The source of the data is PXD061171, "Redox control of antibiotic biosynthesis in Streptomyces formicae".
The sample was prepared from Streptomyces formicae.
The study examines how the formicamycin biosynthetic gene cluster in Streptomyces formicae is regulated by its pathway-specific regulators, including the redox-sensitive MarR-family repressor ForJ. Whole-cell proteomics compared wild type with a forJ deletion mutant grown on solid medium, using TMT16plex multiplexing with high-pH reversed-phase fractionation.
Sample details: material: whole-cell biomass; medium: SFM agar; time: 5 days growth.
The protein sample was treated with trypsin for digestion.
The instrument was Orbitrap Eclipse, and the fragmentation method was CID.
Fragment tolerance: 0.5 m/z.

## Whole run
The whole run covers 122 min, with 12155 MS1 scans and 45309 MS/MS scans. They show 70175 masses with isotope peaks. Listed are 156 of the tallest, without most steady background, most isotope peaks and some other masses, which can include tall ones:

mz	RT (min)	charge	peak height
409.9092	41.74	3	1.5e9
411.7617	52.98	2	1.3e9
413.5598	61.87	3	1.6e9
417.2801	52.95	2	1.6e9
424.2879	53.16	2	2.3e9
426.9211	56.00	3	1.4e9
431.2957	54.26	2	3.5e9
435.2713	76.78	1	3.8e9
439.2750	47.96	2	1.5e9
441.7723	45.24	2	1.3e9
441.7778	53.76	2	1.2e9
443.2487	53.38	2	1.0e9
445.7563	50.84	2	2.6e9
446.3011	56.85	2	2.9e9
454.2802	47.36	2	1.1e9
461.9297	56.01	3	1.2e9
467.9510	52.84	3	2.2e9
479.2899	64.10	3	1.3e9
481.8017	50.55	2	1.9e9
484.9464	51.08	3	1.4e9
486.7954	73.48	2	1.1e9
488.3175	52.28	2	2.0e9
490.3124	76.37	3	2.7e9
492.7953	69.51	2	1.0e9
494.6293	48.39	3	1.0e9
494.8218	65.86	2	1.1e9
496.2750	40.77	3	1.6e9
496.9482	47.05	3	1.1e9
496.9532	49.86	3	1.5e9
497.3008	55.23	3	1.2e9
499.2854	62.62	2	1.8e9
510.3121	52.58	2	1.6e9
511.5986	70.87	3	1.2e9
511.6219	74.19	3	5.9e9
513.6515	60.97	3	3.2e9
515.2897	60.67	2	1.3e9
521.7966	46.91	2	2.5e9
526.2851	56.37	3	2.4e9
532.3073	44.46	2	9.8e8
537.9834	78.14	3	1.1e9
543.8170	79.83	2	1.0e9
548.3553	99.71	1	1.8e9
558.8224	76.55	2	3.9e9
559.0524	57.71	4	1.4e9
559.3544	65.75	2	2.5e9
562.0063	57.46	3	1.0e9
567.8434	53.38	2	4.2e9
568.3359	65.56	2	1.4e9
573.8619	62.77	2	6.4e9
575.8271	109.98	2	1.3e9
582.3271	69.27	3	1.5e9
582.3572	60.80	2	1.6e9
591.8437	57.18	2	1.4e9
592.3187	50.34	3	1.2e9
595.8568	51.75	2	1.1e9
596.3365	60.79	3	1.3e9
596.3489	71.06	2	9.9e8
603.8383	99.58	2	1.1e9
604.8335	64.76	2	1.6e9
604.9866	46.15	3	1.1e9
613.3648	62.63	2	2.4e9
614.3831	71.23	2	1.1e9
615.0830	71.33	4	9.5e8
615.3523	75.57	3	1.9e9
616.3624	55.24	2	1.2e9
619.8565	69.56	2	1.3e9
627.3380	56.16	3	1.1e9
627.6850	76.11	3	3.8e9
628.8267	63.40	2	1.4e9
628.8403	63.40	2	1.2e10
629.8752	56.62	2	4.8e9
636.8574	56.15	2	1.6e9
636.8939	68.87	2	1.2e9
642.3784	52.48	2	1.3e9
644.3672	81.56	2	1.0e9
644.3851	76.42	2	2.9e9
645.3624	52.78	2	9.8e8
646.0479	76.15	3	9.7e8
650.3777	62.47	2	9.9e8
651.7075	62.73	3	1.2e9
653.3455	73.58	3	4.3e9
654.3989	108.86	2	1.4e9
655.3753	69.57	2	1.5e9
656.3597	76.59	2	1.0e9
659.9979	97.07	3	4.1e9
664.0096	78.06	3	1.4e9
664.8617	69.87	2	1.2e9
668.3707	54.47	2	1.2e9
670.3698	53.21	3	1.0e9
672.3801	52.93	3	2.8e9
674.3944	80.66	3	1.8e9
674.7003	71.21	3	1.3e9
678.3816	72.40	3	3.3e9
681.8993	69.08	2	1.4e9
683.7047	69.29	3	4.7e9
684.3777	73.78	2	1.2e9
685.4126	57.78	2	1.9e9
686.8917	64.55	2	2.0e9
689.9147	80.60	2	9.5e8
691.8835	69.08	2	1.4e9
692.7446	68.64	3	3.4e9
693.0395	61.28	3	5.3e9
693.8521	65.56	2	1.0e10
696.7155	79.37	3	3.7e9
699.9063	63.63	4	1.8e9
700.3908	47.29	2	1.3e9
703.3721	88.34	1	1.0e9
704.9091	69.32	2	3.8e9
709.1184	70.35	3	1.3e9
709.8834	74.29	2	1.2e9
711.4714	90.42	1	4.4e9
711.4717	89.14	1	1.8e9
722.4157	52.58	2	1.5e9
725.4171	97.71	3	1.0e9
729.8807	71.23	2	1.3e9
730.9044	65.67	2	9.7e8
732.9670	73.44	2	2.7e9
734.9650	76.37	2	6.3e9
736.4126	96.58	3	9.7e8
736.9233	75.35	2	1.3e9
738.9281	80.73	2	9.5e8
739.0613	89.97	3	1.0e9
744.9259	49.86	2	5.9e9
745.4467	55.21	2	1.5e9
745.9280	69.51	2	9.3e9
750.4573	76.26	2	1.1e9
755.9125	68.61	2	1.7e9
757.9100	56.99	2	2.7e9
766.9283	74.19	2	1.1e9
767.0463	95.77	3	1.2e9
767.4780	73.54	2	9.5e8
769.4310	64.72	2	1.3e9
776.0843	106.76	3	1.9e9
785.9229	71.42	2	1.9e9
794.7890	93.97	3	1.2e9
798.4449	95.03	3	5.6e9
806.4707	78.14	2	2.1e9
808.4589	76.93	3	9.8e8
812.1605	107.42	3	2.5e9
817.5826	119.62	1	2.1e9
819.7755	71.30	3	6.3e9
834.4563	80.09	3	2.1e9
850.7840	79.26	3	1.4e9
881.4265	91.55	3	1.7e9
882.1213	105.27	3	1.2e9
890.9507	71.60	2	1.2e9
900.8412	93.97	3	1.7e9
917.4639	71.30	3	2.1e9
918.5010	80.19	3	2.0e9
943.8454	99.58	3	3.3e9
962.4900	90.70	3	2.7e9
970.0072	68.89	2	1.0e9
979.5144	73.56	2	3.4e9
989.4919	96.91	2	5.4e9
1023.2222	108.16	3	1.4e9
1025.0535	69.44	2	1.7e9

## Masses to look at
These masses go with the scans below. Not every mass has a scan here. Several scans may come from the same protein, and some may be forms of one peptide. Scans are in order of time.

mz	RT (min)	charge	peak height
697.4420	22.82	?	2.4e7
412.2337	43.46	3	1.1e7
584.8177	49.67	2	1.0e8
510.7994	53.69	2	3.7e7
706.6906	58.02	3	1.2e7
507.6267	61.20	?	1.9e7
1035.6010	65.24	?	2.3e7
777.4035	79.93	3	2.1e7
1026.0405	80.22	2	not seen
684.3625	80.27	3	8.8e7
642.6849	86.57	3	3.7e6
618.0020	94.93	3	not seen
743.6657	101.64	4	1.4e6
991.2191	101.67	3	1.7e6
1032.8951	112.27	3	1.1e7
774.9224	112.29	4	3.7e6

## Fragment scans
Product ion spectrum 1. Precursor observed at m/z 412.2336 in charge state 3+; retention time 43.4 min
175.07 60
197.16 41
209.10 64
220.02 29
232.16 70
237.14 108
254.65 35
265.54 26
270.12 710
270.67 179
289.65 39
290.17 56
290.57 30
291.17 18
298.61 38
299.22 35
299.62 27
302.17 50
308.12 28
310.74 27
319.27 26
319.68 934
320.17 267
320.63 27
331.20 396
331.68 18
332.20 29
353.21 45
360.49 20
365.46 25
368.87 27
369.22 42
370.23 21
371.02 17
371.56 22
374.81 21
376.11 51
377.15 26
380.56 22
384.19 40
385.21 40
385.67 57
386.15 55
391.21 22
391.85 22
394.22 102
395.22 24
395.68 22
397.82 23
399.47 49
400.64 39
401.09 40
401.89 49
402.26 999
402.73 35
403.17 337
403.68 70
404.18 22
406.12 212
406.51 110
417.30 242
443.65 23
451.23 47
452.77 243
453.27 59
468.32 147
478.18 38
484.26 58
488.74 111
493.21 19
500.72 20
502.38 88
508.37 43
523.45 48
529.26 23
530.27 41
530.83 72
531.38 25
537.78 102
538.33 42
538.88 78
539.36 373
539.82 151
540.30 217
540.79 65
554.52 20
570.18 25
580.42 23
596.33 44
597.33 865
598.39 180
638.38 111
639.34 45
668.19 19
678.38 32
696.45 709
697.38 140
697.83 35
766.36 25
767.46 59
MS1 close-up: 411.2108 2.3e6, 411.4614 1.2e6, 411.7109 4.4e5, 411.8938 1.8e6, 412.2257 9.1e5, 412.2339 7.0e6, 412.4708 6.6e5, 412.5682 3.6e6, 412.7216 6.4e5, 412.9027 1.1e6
What each peak is:
- 232.16: y2
- 331.20: y3
- 402.26: y4
- 539.36: y5
- 270.12: y5^2+
- 638.38: y6
- 319.68: y6^2+
- 767.46: y7
- 468.32: b1
- 597.33: b2
- 696.45: b3
- 417.30: b4^2+
- 452.77: b5^2+
- 502.38: b6^2+
- 406.51: prec-18^3+
- 598.39: b2 M+1
- 639.34: y6 M+1
- 697.38: b3 M+1
Possible sequences:
  [+304.2071]-YEVHAVGR (near certain, 99%)
Protein: Putative cobalamin synthesis protein (KY5_5971, A0A291QGZ8)

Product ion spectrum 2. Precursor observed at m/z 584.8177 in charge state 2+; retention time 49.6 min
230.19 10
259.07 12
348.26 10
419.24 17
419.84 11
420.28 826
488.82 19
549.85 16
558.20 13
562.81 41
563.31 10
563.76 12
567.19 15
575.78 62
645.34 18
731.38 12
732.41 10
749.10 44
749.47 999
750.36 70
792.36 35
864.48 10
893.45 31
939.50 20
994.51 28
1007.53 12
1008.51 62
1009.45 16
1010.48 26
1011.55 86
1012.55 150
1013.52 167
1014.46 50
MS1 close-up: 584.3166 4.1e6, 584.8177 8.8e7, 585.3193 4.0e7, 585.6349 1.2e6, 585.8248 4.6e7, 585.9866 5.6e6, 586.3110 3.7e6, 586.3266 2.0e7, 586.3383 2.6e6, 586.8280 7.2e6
What each peak is:
- 749.47: y7
- 420.28: b1
- 645.34: b4
- 792.36: b5
- 893.45: b6
- 994.51: b7
- 575.78: prec-18^2+
- 750.36: y7 M+1
Possible sequences:
  [+304.2071]-DPAGFTTR (near certain, 98%)
Protein: Urocanate hydratase (hutU, A0A291Q9T0)

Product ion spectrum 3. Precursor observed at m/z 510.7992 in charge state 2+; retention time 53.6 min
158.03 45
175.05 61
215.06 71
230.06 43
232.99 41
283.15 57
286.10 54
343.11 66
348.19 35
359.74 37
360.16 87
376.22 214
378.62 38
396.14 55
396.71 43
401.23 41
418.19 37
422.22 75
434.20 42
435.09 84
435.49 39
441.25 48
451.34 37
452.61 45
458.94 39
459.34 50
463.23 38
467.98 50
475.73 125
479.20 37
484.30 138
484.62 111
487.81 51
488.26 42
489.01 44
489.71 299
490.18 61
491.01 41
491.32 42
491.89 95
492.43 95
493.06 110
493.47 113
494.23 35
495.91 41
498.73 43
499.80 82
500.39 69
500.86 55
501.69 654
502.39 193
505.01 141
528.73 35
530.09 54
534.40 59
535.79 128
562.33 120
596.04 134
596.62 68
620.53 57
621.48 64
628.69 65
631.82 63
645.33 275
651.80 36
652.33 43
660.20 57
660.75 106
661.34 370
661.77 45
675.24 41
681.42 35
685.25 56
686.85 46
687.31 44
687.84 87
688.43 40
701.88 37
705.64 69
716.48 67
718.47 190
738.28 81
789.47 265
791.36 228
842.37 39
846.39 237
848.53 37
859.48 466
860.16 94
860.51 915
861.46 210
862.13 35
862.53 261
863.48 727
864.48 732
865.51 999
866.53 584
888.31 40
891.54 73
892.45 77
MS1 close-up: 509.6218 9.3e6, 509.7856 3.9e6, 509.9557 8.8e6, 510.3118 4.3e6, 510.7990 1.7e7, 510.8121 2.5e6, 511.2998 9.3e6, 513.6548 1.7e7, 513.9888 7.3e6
What each peak is:
- 175.05: y1
- 360.16: y4
- 459.34: y5
- 645.33: y6
- 376.22: b1
- 562.33: b2
- 661.34: b3
- 718.47: b4
- 789.47: b5
- 846.39: b6
- 158.03: y1-17
- 215.06: y2-17
- 286.10: y3-17
- 343.11: y4-17
- 348.19: a1
- 534.40: a2
- 501.69: prec-18^2+
Possible sequences:
  [+304.2071]-AWVGAGR (near certain, 99%)
Protein: Integral membrane protein (KY5_0085c, A0A291Q0R0)

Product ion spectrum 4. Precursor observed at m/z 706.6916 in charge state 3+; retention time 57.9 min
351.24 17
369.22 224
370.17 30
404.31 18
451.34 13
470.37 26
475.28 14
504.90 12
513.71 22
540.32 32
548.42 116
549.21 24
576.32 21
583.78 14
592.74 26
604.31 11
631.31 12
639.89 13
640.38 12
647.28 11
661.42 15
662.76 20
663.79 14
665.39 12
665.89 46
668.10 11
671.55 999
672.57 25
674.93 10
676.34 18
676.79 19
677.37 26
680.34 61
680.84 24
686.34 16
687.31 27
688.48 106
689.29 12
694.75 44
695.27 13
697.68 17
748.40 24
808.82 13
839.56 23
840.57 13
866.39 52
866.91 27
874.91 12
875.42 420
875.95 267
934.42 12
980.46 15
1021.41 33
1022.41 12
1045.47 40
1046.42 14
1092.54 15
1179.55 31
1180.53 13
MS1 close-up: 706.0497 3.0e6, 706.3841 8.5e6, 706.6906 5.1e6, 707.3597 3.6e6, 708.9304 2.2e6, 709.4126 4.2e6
What each peak is:
- 369.22: y3
- 748.40: y6
- 1021.41: y8
- 1179.55: y10
- 576.32: b3
- 470.37: b6^2+
- 513.71: b7^2+
- 592.74: b9^2+
- 875.42: b13^2+
- 687.31: b4-18
- 688.48: b4-17
- 540.32: b8-18^2+
- 866.39: b13-18^2+
- 548.42: a3
- 370.17: y3 M+1
- 689.29: b4-17 M+1
- 1022.41: y8 M+1
- 1180.53: y10 M+1
Possible sequences:
  [+304.2071]-VATEPHSASWTYDPPR (near certain, 99%)
Protein: Putative DNA-binding protein (KY5_5984c, A0A291QHC9)

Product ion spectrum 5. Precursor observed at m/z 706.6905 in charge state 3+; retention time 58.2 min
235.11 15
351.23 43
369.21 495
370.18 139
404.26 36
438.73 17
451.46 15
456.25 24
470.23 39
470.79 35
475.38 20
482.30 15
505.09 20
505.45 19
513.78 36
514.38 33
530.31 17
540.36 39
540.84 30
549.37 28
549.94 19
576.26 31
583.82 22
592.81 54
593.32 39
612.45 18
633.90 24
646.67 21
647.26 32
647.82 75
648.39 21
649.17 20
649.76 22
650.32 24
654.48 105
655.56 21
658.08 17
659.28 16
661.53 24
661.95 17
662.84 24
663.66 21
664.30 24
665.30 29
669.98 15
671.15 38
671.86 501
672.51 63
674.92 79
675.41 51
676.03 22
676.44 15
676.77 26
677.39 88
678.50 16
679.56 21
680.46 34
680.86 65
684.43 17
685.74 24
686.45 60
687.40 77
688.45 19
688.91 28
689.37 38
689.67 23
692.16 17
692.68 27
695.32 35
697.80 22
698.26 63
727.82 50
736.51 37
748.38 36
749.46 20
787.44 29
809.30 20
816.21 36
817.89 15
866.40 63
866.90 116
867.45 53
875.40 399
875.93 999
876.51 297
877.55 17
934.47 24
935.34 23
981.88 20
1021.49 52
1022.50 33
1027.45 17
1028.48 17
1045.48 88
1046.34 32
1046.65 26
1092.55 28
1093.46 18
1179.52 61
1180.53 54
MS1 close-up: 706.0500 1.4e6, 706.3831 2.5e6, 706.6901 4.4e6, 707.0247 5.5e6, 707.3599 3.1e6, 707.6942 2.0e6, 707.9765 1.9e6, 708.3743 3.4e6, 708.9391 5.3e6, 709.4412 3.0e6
Same precursor as scan 4 and at about the same time. Shared peaks include that scan's b3, b13^2+, y3, y6, y8 and y10.
What each peak is:
- 369.21: y3
- 647.26: y5
- 748.38: y6
- 934.47: y7
- 1021.49: y8
- 1092.55: y9
- 1179.52: y10
- 404.26: b1
- 576.26: b3
- 875.40: b13^2+
- 687.40: b4-18
- 866.90: b13-18^2+ or b13-17^2+
- 370.18: y3 M+1
- 688.45: b4-18 M+1
- 749.46: y6 M+1
- 1022.50: y8 M+1
- 1093.46: y9 M+1
- 1180.53: y10 M+1
Possible sequences:
  [+304.2071]-VATEPHSASWTYDPPR (near certain, 99%)
Protein: Putative DNA-binding protein (KY5_5984c, A0A291QHC9)

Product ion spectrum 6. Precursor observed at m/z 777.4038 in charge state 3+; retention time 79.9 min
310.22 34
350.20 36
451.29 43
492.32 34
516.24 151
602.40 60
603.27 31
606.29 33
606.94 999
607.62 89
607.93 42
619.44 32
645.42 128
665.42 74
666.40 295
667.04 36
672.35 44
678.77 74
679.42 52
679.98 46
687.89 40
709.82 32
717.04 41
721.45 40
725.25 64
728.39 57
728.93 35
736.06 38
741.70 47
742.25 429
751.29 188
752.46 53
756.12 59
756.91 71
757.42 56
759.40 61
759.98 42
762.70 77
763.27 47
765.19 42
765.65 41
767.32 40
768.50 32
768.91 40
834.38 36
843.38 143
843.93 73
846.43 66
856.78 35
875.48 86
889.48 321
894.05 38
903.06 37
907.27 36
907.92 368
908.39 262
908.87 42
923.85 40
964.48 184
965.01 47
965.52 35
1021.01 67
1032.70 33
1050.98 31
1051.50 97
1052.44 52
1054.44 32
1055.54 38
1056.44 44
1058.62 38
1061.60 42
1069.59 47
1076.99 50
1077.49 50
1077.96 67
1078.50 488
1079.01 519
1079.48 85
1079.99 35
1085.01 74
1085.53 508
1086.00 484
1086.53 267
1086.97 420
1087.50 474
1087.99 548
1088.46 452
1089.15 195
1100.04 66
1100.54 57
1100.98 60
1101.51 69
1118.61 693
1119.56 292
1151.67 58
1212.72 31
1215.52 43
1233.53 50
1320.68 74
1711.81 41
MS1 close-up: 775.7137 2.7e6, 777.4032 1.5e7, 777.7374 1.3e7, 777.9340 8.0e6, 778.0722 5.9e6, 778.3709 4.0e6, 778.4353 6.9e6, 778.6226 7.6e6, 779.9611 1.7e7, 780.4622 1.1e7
What each peak is:
- 516.24: y4
- 645.42: y5
- 875.48: y7
- 1061.60: y9
- 1118.61: y10
- 1233.53: y11
- 1320.68: y12
- 1711.81: y15
- 619.44: b3
- 1212.72: b8
- 606.94: b8^2+
- 728.39: b11^2+
- 843.38: b13^2+
- 907.92: b14^2+
- 964.48: b15^2+
- 1079.01: b17^2+
- 757.42: y6-17
- 602.40: b3-17
- 603.27: b3-17 M+1
- 1119.56: y10 M+1
Possible sequences:
  [+304.2071]-TGRPFFSDGSVTEEILDR (near certain, 99%)
Protein: Serine/threonine protein phosphatase (KY5_6116, A0A291QI31)

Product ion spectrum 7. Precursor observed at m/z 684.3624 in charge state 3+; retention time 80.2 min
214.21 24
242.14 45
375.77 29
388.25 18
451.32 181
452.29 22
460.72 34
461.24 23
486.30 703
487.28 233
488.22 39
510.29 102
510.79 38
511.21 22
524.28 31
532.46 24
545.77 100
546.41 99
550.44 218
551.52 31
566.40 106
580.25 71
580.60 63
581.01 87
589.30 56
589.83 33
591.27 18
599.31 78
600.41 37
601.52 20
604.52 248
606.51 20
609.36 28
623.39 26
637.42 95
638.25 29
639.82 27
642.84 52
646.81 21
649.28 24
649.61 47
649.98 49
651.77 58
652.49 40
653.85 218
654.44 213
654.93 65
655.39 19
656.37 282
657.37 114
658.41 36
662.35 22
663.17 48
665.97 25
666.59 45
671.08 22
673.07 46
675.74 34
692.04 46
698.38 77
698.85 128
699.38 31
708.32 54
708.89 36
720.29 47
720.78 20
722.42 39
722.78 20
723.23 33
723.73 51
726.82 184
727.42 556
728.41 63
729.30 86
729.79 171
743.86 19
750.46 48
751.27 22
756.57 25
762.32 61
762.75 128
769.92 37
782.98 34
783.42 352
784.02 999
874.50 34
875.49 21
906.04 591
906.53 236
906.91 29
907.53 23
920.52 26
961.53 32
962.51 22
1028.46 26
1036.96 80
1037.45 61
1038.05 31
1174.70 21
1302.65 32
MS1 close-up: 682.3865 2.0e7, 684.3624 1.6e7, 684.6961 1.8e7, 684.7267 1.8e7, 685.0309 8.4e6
What each peak is:
- 486.30: y4
- 599.31: y5
- 656.37: y6
- 727.42: y7
- 874.50: y8
- 961.53: y9
- 566.40: y11^2+
- 591.27: b4
- 662.35: b5
- 920.52: b7
- 510.29: b8^2+
- 545.77: b9^2+
- 698.85: b12^2+
- 726.82: b13^2+
- 783.42: b14^2+
- 653.85: b11-18^2+
- 487.28: y4 M+1
- 600.41: y5 M+1
- 657.37: y6 M+1
- 728.41: y7 M+1
- 875.49: y8 M+1
- 962.51: y9 M+1
Possible sequences:
  [+304.2071]-AGASAEEVASFAGIPVDR (near certain, 99%)
Protein: Putative DNA-binding protein (KY5_5984c, A0A291QHC9)

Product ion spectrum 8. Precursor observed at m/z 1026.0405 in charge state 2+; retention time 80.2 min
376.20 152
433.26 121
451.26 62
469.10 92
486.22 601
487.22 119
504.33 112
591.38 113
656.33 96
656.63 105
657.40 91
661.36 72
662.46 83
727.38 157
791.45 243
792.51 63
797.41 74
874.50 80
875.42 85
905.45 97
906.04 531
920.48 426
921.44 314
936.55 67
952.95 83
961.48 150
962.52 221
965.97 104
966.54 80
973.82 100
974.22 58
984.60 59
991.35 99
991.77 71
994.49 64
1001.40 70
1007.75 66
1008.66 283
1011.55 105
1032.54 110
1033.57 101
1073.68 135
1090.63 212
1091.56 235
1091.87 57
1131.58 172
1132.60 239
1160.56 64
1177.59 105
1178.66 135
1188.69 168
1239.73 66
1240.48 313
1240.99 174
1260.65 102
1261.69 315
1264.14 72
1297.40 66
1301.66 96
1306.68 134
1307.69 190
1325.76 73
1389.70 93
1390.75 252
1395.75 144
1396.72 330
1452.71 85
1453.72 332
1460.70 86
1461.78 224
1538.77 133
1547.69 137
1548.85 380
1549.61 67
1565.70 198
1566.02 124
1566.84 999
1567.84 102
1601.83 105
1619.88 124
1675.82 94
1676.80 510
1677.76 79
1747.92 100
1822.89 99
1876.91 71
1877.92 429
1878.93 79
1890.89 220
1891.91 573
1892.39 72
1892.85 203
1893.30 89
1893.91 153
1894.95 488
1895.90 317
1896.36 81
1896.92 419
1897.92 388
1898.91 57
The same neutral mass as scan 7, in a different charge state and at about the same time. Shared peaks include that scan's b4, b5, b7, y4, y6, y7, y8 and y9.
What each peak is:
- 486.22: y4
- 656.33: y6
- 727.38: y7
- 874.50: y8
- 961.48: y9
- 1032.54: y10
- 1131.58: y11
- 1260.65: y12
- 1389.70: y13
- 1460.70: y14
- 1547.69: y15
- 1675.82: y17
- 376.20: b1
- 433.26: b2
- 504.33: b3
- 591.38: b4
- 662.46: b5
- 791.45: b6
- 920.48: b7
- 1090.63: b9
- 1177.59: b10
- 1395.75: b12
- 1452.71: b13
- 1565.70: b14
- 1876.91: b17
- 1601.83: y16-17
- 1001.40: b8-18
- 1160.56: b10-17
- 1306.68: b11-18
- 991.77: a8
- 487.22: y4 M+1
- 792.51: b6 M+1
- 921.44: b7 M+1
Possible sequences:
  [+304.2071]-AGASAEEVASFAGIPVDR (near certain, 99%)
Protein: Putative DNA-binding protein (KY5_5984c, A0A291QHC9)

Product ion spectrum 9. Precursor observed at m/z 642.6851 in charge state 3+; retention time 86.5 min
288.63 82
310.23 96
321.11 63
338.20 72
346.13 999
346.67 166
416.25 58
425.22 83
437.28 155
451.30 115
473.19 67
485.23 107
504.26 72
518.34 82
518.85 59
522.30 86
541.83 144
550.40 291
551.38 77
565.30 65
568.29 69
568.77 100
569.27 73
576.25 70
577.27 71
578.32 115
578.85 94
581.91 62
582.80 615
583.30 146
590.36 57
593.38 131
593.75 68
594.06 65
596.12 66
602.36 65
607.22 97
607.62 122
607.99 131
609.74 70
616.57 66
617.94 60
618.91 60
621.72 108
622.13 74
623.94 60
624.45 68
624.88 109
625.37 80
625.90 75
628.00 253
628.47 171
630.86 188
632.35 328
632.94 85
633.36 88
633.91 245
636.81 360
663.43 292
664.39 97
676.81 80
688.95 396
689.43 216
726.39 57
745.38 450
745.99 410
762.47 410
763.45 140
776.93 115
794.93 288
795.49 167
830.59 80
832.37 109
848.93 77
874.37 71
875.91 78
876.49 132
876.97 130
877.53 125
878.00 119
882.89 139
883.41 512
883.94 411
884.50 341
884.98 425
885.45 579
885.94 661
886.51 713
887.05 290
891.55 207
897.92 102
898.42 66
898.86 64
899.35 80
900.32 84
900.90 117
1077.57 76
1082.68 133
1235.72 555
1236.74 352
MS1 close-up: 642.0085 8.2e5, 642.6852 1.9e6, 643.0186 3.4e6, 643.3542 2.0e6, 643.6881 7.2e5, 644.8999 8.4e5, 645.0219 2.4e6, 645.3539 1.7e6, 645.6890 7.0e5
What each peak is:
- 338.20: y2
- 437.28: y3
- 550.40: y4
- 663.43: y5
- 762.47: y6
- 891.55: y7
- 1077.57: y8
- 1235.72: y10
- 576.25: b2
- 288.63: b2^2+
- 346.13: b3^2+
- 425.22: b5^2+
- 518.34: b6^2+
- 582.80: b7^2+
- 632.35: b8^2+
- 688.95: b9^2+
- 745.38: b10^2+
- 794.93: b11^2+
- 876.49: b12^2+
- 636.81: prec-18^3+
- 551.38: y4 M+1
- 664.39: y5 M+1
- 763.45: y6 M+1
- 1236.74: y10 M+1
Possible sequences:
  [+304.2071]-RDDGTWEVLLVYR (near certain, 99%)
Protein: Putative DNA-binding protein (KY5_5984c, A0A291QHC9)

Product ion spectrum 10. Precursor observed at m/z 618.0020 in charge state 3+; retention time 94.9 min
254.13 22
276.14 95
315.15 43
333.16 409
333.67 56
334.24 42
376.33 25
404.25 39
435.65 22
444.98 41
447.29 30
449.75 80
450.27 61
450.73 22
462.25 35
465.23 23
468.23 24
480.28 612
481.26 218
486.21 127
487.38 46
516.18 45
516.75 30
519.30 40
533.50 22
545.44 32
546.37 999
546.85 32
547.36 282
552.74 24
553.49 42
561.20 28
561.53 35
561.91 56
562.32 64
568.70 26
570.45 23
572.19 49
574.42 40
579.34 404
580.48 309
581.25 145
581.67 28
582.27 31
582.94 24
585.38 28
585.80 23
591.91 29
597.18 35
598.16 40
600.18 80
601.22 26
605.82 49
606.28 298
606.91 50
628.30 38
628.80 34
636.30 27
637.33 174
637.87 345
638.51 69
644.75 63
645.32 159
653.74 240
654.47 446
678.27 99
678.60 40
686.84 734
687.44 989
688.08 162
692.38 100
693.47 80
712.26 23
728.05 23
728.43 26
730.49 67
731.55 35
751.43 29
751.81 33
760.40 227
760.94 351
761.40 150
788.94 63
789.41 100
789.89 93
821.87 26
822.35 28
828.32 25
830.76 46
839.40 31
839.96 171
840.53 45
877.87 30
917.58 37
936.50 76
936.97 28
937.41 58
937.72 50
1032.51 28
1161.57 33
What each peak is:
- 276.14: y2
- 333.16: y3
- 480.28: y4
- 579.34: y5
- 692.38: y6
- 936.50: y8
- 653.74: y11^2+
- 376.33: b1
- 447.29: b2
- 546.37: b3
- 730.49: b5
- 637.33: b9^2+
- 686.84: b10^2+
- 760.40: b11^2+
- 789.41: b12^2+
- 315.15: y3-18
- 462.25: y4-18
- 645.32: y11-17^2+ or y11-18^2+
- 481.26: y4 M+1
- 731.55: b5 M+1
Possible sequences:
  [+304.2071]-AAVPSWDEIVFGTR (near certain, 99%)
Protein: Putative DNA-binding protein (KY5_5984c, A0A291QHC9)

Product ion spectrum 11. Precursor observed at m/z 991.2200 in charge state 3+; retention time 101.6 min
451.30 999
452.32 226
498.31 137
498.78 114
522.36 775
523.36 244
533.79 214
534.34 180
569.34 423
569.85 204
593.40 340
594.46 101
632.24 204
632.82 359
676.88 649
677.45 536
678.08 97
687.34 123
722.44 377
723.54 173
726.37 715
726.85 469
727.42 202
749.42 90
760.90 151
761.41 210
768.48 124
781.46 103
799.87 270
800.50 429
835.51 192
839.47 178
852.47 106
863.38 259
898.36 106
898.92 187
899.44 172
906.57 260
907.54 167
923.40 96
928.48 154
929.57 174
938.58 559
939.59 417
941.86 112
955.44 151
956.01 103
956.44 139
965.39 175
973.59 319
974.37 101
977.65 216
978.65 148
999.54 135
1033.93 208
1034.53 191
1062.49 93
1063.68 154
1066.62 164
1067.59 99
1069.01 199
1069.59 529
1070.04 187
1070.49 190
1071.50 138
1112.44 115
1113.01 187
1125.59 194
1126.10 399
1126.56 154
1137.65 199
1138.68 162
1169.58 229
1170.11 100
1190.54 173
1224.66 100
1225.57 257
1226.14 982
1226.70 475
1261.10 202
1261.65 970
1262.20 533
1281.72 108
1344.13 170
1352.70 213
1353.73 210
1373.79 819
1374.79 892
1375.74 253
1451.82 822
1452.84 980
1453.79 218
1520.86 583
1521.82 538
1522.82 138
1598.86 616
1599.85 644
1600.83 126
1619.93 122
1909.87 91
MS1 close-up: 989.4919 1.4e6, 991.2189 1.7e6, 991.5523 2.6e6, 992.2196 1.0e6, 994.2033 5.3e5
What each peak is:
- 451.30: y1
- 522.36: y2
- 593.40: y3
- 722.44: y4
- 835.51: y5
- 906.57: y6
- 977.65: y7
- 1373.79: y11
- 1520.86: y12
- 761.41: y12^2+
- 1619.93: y13
- 534.34: b2
- 768.48: b4
- 839.47: b5
- 938.58: b6
- 1066.62: b8
- 1137.65: b9
- 1224.66: b10
- 1281.72: b11
- 1352.70: b12
- 676.88: b12^2+
- 1451.82: b13
- 726.37: b13^2+
- 1598.86: b14
- 799.87: b14^2+
- 1069.01: b20^2+
- 1126.10: b21^2+
- 1226.14: b23^2+
- 1261.65: b24^2+
- 452.32: y1 M+1
- 523.36: y2 M+1
- 594.46: y3 M+1
- 723.54: y4 M+1
- 907.54: y6 M+1
- 939.59: b6 M+1
- 978.65: y7 M+1
- 1067.59: b8 M+1
- 1138.68: b9 M+1
- 1353.73: b12 M+1
- 1521.82: y12 M+1
- 1599.85: b14 M+1
Possible sequences:
  [+304.2071]-TQYAAVGAASGAVFPDALAALEAAK[+304.2071] (near certain, 99%)
Protein: Serine/threonine protein phosphatase (KY5_6116, A0A291QI31)

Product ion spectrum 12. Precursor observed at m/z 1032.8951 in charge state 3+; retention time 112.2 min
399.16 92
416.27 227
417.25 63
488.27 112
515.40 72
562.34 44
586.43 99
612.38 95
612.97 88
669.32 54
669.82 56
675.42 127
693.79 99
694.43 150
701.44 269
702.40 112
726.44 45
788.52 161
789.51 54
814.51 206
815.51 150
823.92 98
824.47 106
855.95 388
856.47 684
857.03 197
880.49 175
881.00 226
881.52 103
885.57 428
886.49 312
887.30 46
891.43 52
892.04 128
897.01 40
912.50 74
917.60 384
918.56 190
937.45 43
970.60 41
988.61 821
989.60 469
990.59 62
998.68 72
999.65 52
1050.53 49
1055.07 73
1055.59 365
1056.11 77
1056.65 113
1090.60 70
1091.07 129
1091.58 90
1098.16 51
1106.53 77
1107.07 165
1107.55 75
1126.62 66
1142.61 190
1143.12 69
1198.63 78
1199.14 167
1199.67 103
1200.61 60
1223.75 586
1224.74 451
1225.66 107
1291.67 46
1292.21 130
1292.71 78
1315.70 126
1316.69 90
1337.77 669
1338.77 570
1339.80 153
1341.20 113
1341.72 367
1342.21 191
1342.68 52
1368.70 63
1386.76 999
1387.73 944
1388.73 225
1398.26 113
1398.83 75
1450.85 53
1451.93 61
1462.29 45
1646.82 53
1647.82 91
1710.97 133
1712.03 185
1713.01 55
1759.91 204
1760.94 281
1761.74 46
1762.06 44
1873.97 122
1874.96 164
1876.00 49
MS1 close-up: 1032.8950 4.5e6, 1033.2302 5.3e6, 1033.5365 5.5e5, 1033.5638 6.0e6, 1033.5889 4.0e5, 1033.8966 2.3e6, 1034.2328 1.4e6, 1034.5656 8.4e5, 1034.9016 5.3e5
What each peak is:
- 416.27: y3
- 515.40: y4
- 586.43: y5
- 701.44: y6
- 814.51: y7
- 885.57: y8
- 998.68: y9
- 1055.59: y10
- 1126.62: y11
- 1223.75: y12
- 612.38: y12^2+
- 1337.77: y13
- 669.32: y13^2+
- 1450.85: y14
- 1710.97: y16
- 856.47: y16^2+
- 891.43: y17^2+
- 1055.07: y20^2+
- 1090.60: y21^2+
- 562.34: b2
- 675.42: b3
- 788.52: b4
- 917.60: b5
- 988.61: b6
- 1315.70: b9
- 1386.76: b10
- 1646.82: b12
- 823.92: b12^2+
- 1759.91: b13
- 880.49: b13^2+
- 1873.97: b14
- 937.45: b14^2+
- 1107.07: b18^2+
- 1199.14: b20^2+
- 1291.67: b22^2+
- 1341.20: b23^2+
- 970.60: b6-18
- 1368.70: b10-18
- 417.25: y3 M+1
- 702.40: y6 M+1
- 789.51: b4 M+1
- 886.49: y8 M+1
- 918.56: b5 M+1
- 989.60: b6 M+1
- 999.65: y9 M+1
- 1224.74: y12 M+1
- 1316.69: b9 M+1
- 1338.77: y13 M+1
- 1387.73: b10 M+1
- 1874.96: b14 M+1
Possible sequences:
  [+304.2071]-WALLEAPDDAPYINPAGLAIDAVLQR (near certain, 99%)
Protein: Uncharacterized protein (KY5_1258, A0A291Q452)

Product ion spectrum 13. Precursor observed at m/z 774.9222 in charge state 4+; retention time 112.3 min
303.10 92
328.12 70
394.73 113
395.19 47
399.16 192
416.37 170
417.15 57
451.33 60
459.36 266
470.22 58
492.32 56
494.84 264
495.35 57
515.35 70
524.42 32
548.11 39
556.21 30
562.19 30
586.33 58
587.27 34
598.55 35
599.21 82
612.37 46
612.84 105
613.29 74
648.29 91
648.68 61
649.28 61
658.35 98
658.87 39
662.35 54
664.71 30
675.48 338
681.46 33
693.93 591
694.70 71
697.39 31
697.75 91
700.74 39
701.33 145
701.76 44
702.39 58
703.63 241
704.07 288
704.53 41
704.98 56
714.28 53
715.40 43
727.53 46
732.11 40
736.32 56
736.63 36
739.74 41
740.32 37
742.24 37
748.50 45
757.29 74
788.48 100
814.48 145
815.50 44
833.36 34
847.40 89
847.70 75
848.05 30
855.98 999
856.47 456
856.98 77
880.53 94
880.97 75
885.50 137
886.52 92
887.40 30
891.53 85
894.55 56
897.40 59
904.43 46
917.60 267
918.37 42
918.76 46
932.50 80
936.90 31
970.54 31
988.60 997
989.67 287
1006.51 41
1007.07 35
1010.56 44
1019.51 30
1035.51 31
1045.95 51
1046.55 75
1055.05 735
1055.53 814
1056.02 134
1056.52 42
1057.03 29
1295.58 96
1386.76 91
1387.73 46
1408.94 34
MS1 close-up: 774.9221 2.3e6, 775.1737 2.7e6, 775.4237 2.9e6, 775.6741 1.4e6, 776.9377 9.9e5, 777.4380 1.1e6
The same neutral mass as scan 12, in a different charge state and at about the same time. Shared peaks include that scan's y4, y5, y6, y7, y8, y16^2+, y17^2+ and y20^2+.
What each peak is:
- 303.10: y2
- 416.37: y3
- 515.35: y4
- 586.33: y5
- 701.33: y6
- 814.48: y7
- 885.50: y8
- 855.98: y16^2+
- 891.53: y17^2+
- 1006.51: y19^2+
- 1055.05: y20^2+
- 675.48: b3
- 788.48: b4
- 394.73: b4^2+
- 917.60: b5
- 459.36: b5^2+
- 988.60: b6
- 494.84: b6^2+
- 1386.76: b10
- 693.93: b10^2+
- 880.53: b13^2+
- 399.16: y3-17
- 970.54: b6-18
- 658.35: b9^2+ or b3-17
- 815.50: y7 M+1
- 886.52: y8 M+1
- 989.67: b6 M+1
- 1387.73: b10 M+1
Possible sequences:
  [+304.2071]-WALLEAPDDAPYINPAGLAIDAVLQR (near certain, 99%)
Protein: Uncharacterized protein (KY5_1258, A0A291Q452)

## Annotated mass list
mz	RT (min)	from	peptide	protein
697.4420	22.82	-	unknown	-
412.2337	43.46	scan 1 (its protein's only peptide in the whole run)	[+304.2071]-YEVHAVGR	Putative cobalamin synthesis protein (A0A291QGZ8) (rests on one peptide)
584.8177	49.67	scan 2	[+304.2071]-DPAGFTTR	hutU
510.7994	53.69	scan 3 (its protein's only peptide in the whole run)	[+304.2071]-AWVGAGR	Integral membrane protein (A0A291Q0R0) (rests on one peptide)
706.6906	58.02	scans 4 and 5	[+304.2071]-VATEPHSASWTYDPPR	Putative DNA-binding protein (A0A291QHC9)
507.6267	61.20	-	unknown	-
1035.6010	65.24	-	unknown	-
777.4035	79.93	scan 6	[+304.2071]-TGRPFFSDGSVTEEILDR	Serine/threonine protein phosphatase (A0A291QI31)
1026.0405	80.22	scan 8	[+304.2071]-AGASAEEVASFAGIPVDR	Putative DNA-binding protein (A0A291QHC9)
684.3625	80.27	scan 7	[+304.2071]-AGASAEEVASFAGIPVDR	Putative DNA-binding protein (A0A291QHC9)
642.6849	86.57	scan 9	[+304.2071]-RDDGTWEVLLVYR	Putative DNA-binding protein (A0A291QHC9)
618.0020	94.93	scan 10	[+304.2071]-AAVPSWDEIVFGTR	Putative DNA-binding protein (A0A291QHC9)
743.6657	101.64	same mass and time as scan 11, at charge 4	[+304.2071]-TQYAAVGAASGAVFPDALAALEAAK[+304.2071]	Serine/threonine protein phosphatase (A0A291QI31)
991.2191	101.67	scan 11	[+304.2071]-TQYAAVGAASGAVFPDALAALEAAK[+304.2071]	Serine/threonine protein phosphatase (A0A291QI31)
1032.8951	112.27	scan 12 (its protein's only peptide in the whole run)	[+304.2071]-WALLEAPDDAPYINPAGLAIDAVLQR	Uncharacterized protein (A0A291Q452) (rests on one peptide)
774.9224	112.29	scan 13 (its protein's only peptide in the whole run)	[+304.2071]-WALLEAPDDAPYINPAGLAIDAVLQR	Uncharacterized protein (A0A291Q452) (rests on one peptide)

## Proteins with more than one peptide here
- Scans 4, 5, 7, 8, 9 and 10: 4 peptides of Putative DNA-binding protein (KY5_5984c, A0A291QHC9). These scans cover residues 67-84, 144-172 and 349-362 of its 367 residues.
- Scans 6 and 11: 2 peptides of Serine/threonine protein phosphatase (KY5_6116, A0A291QI31). These scans cover residues 562-579 and 617-641 of its 854 residues.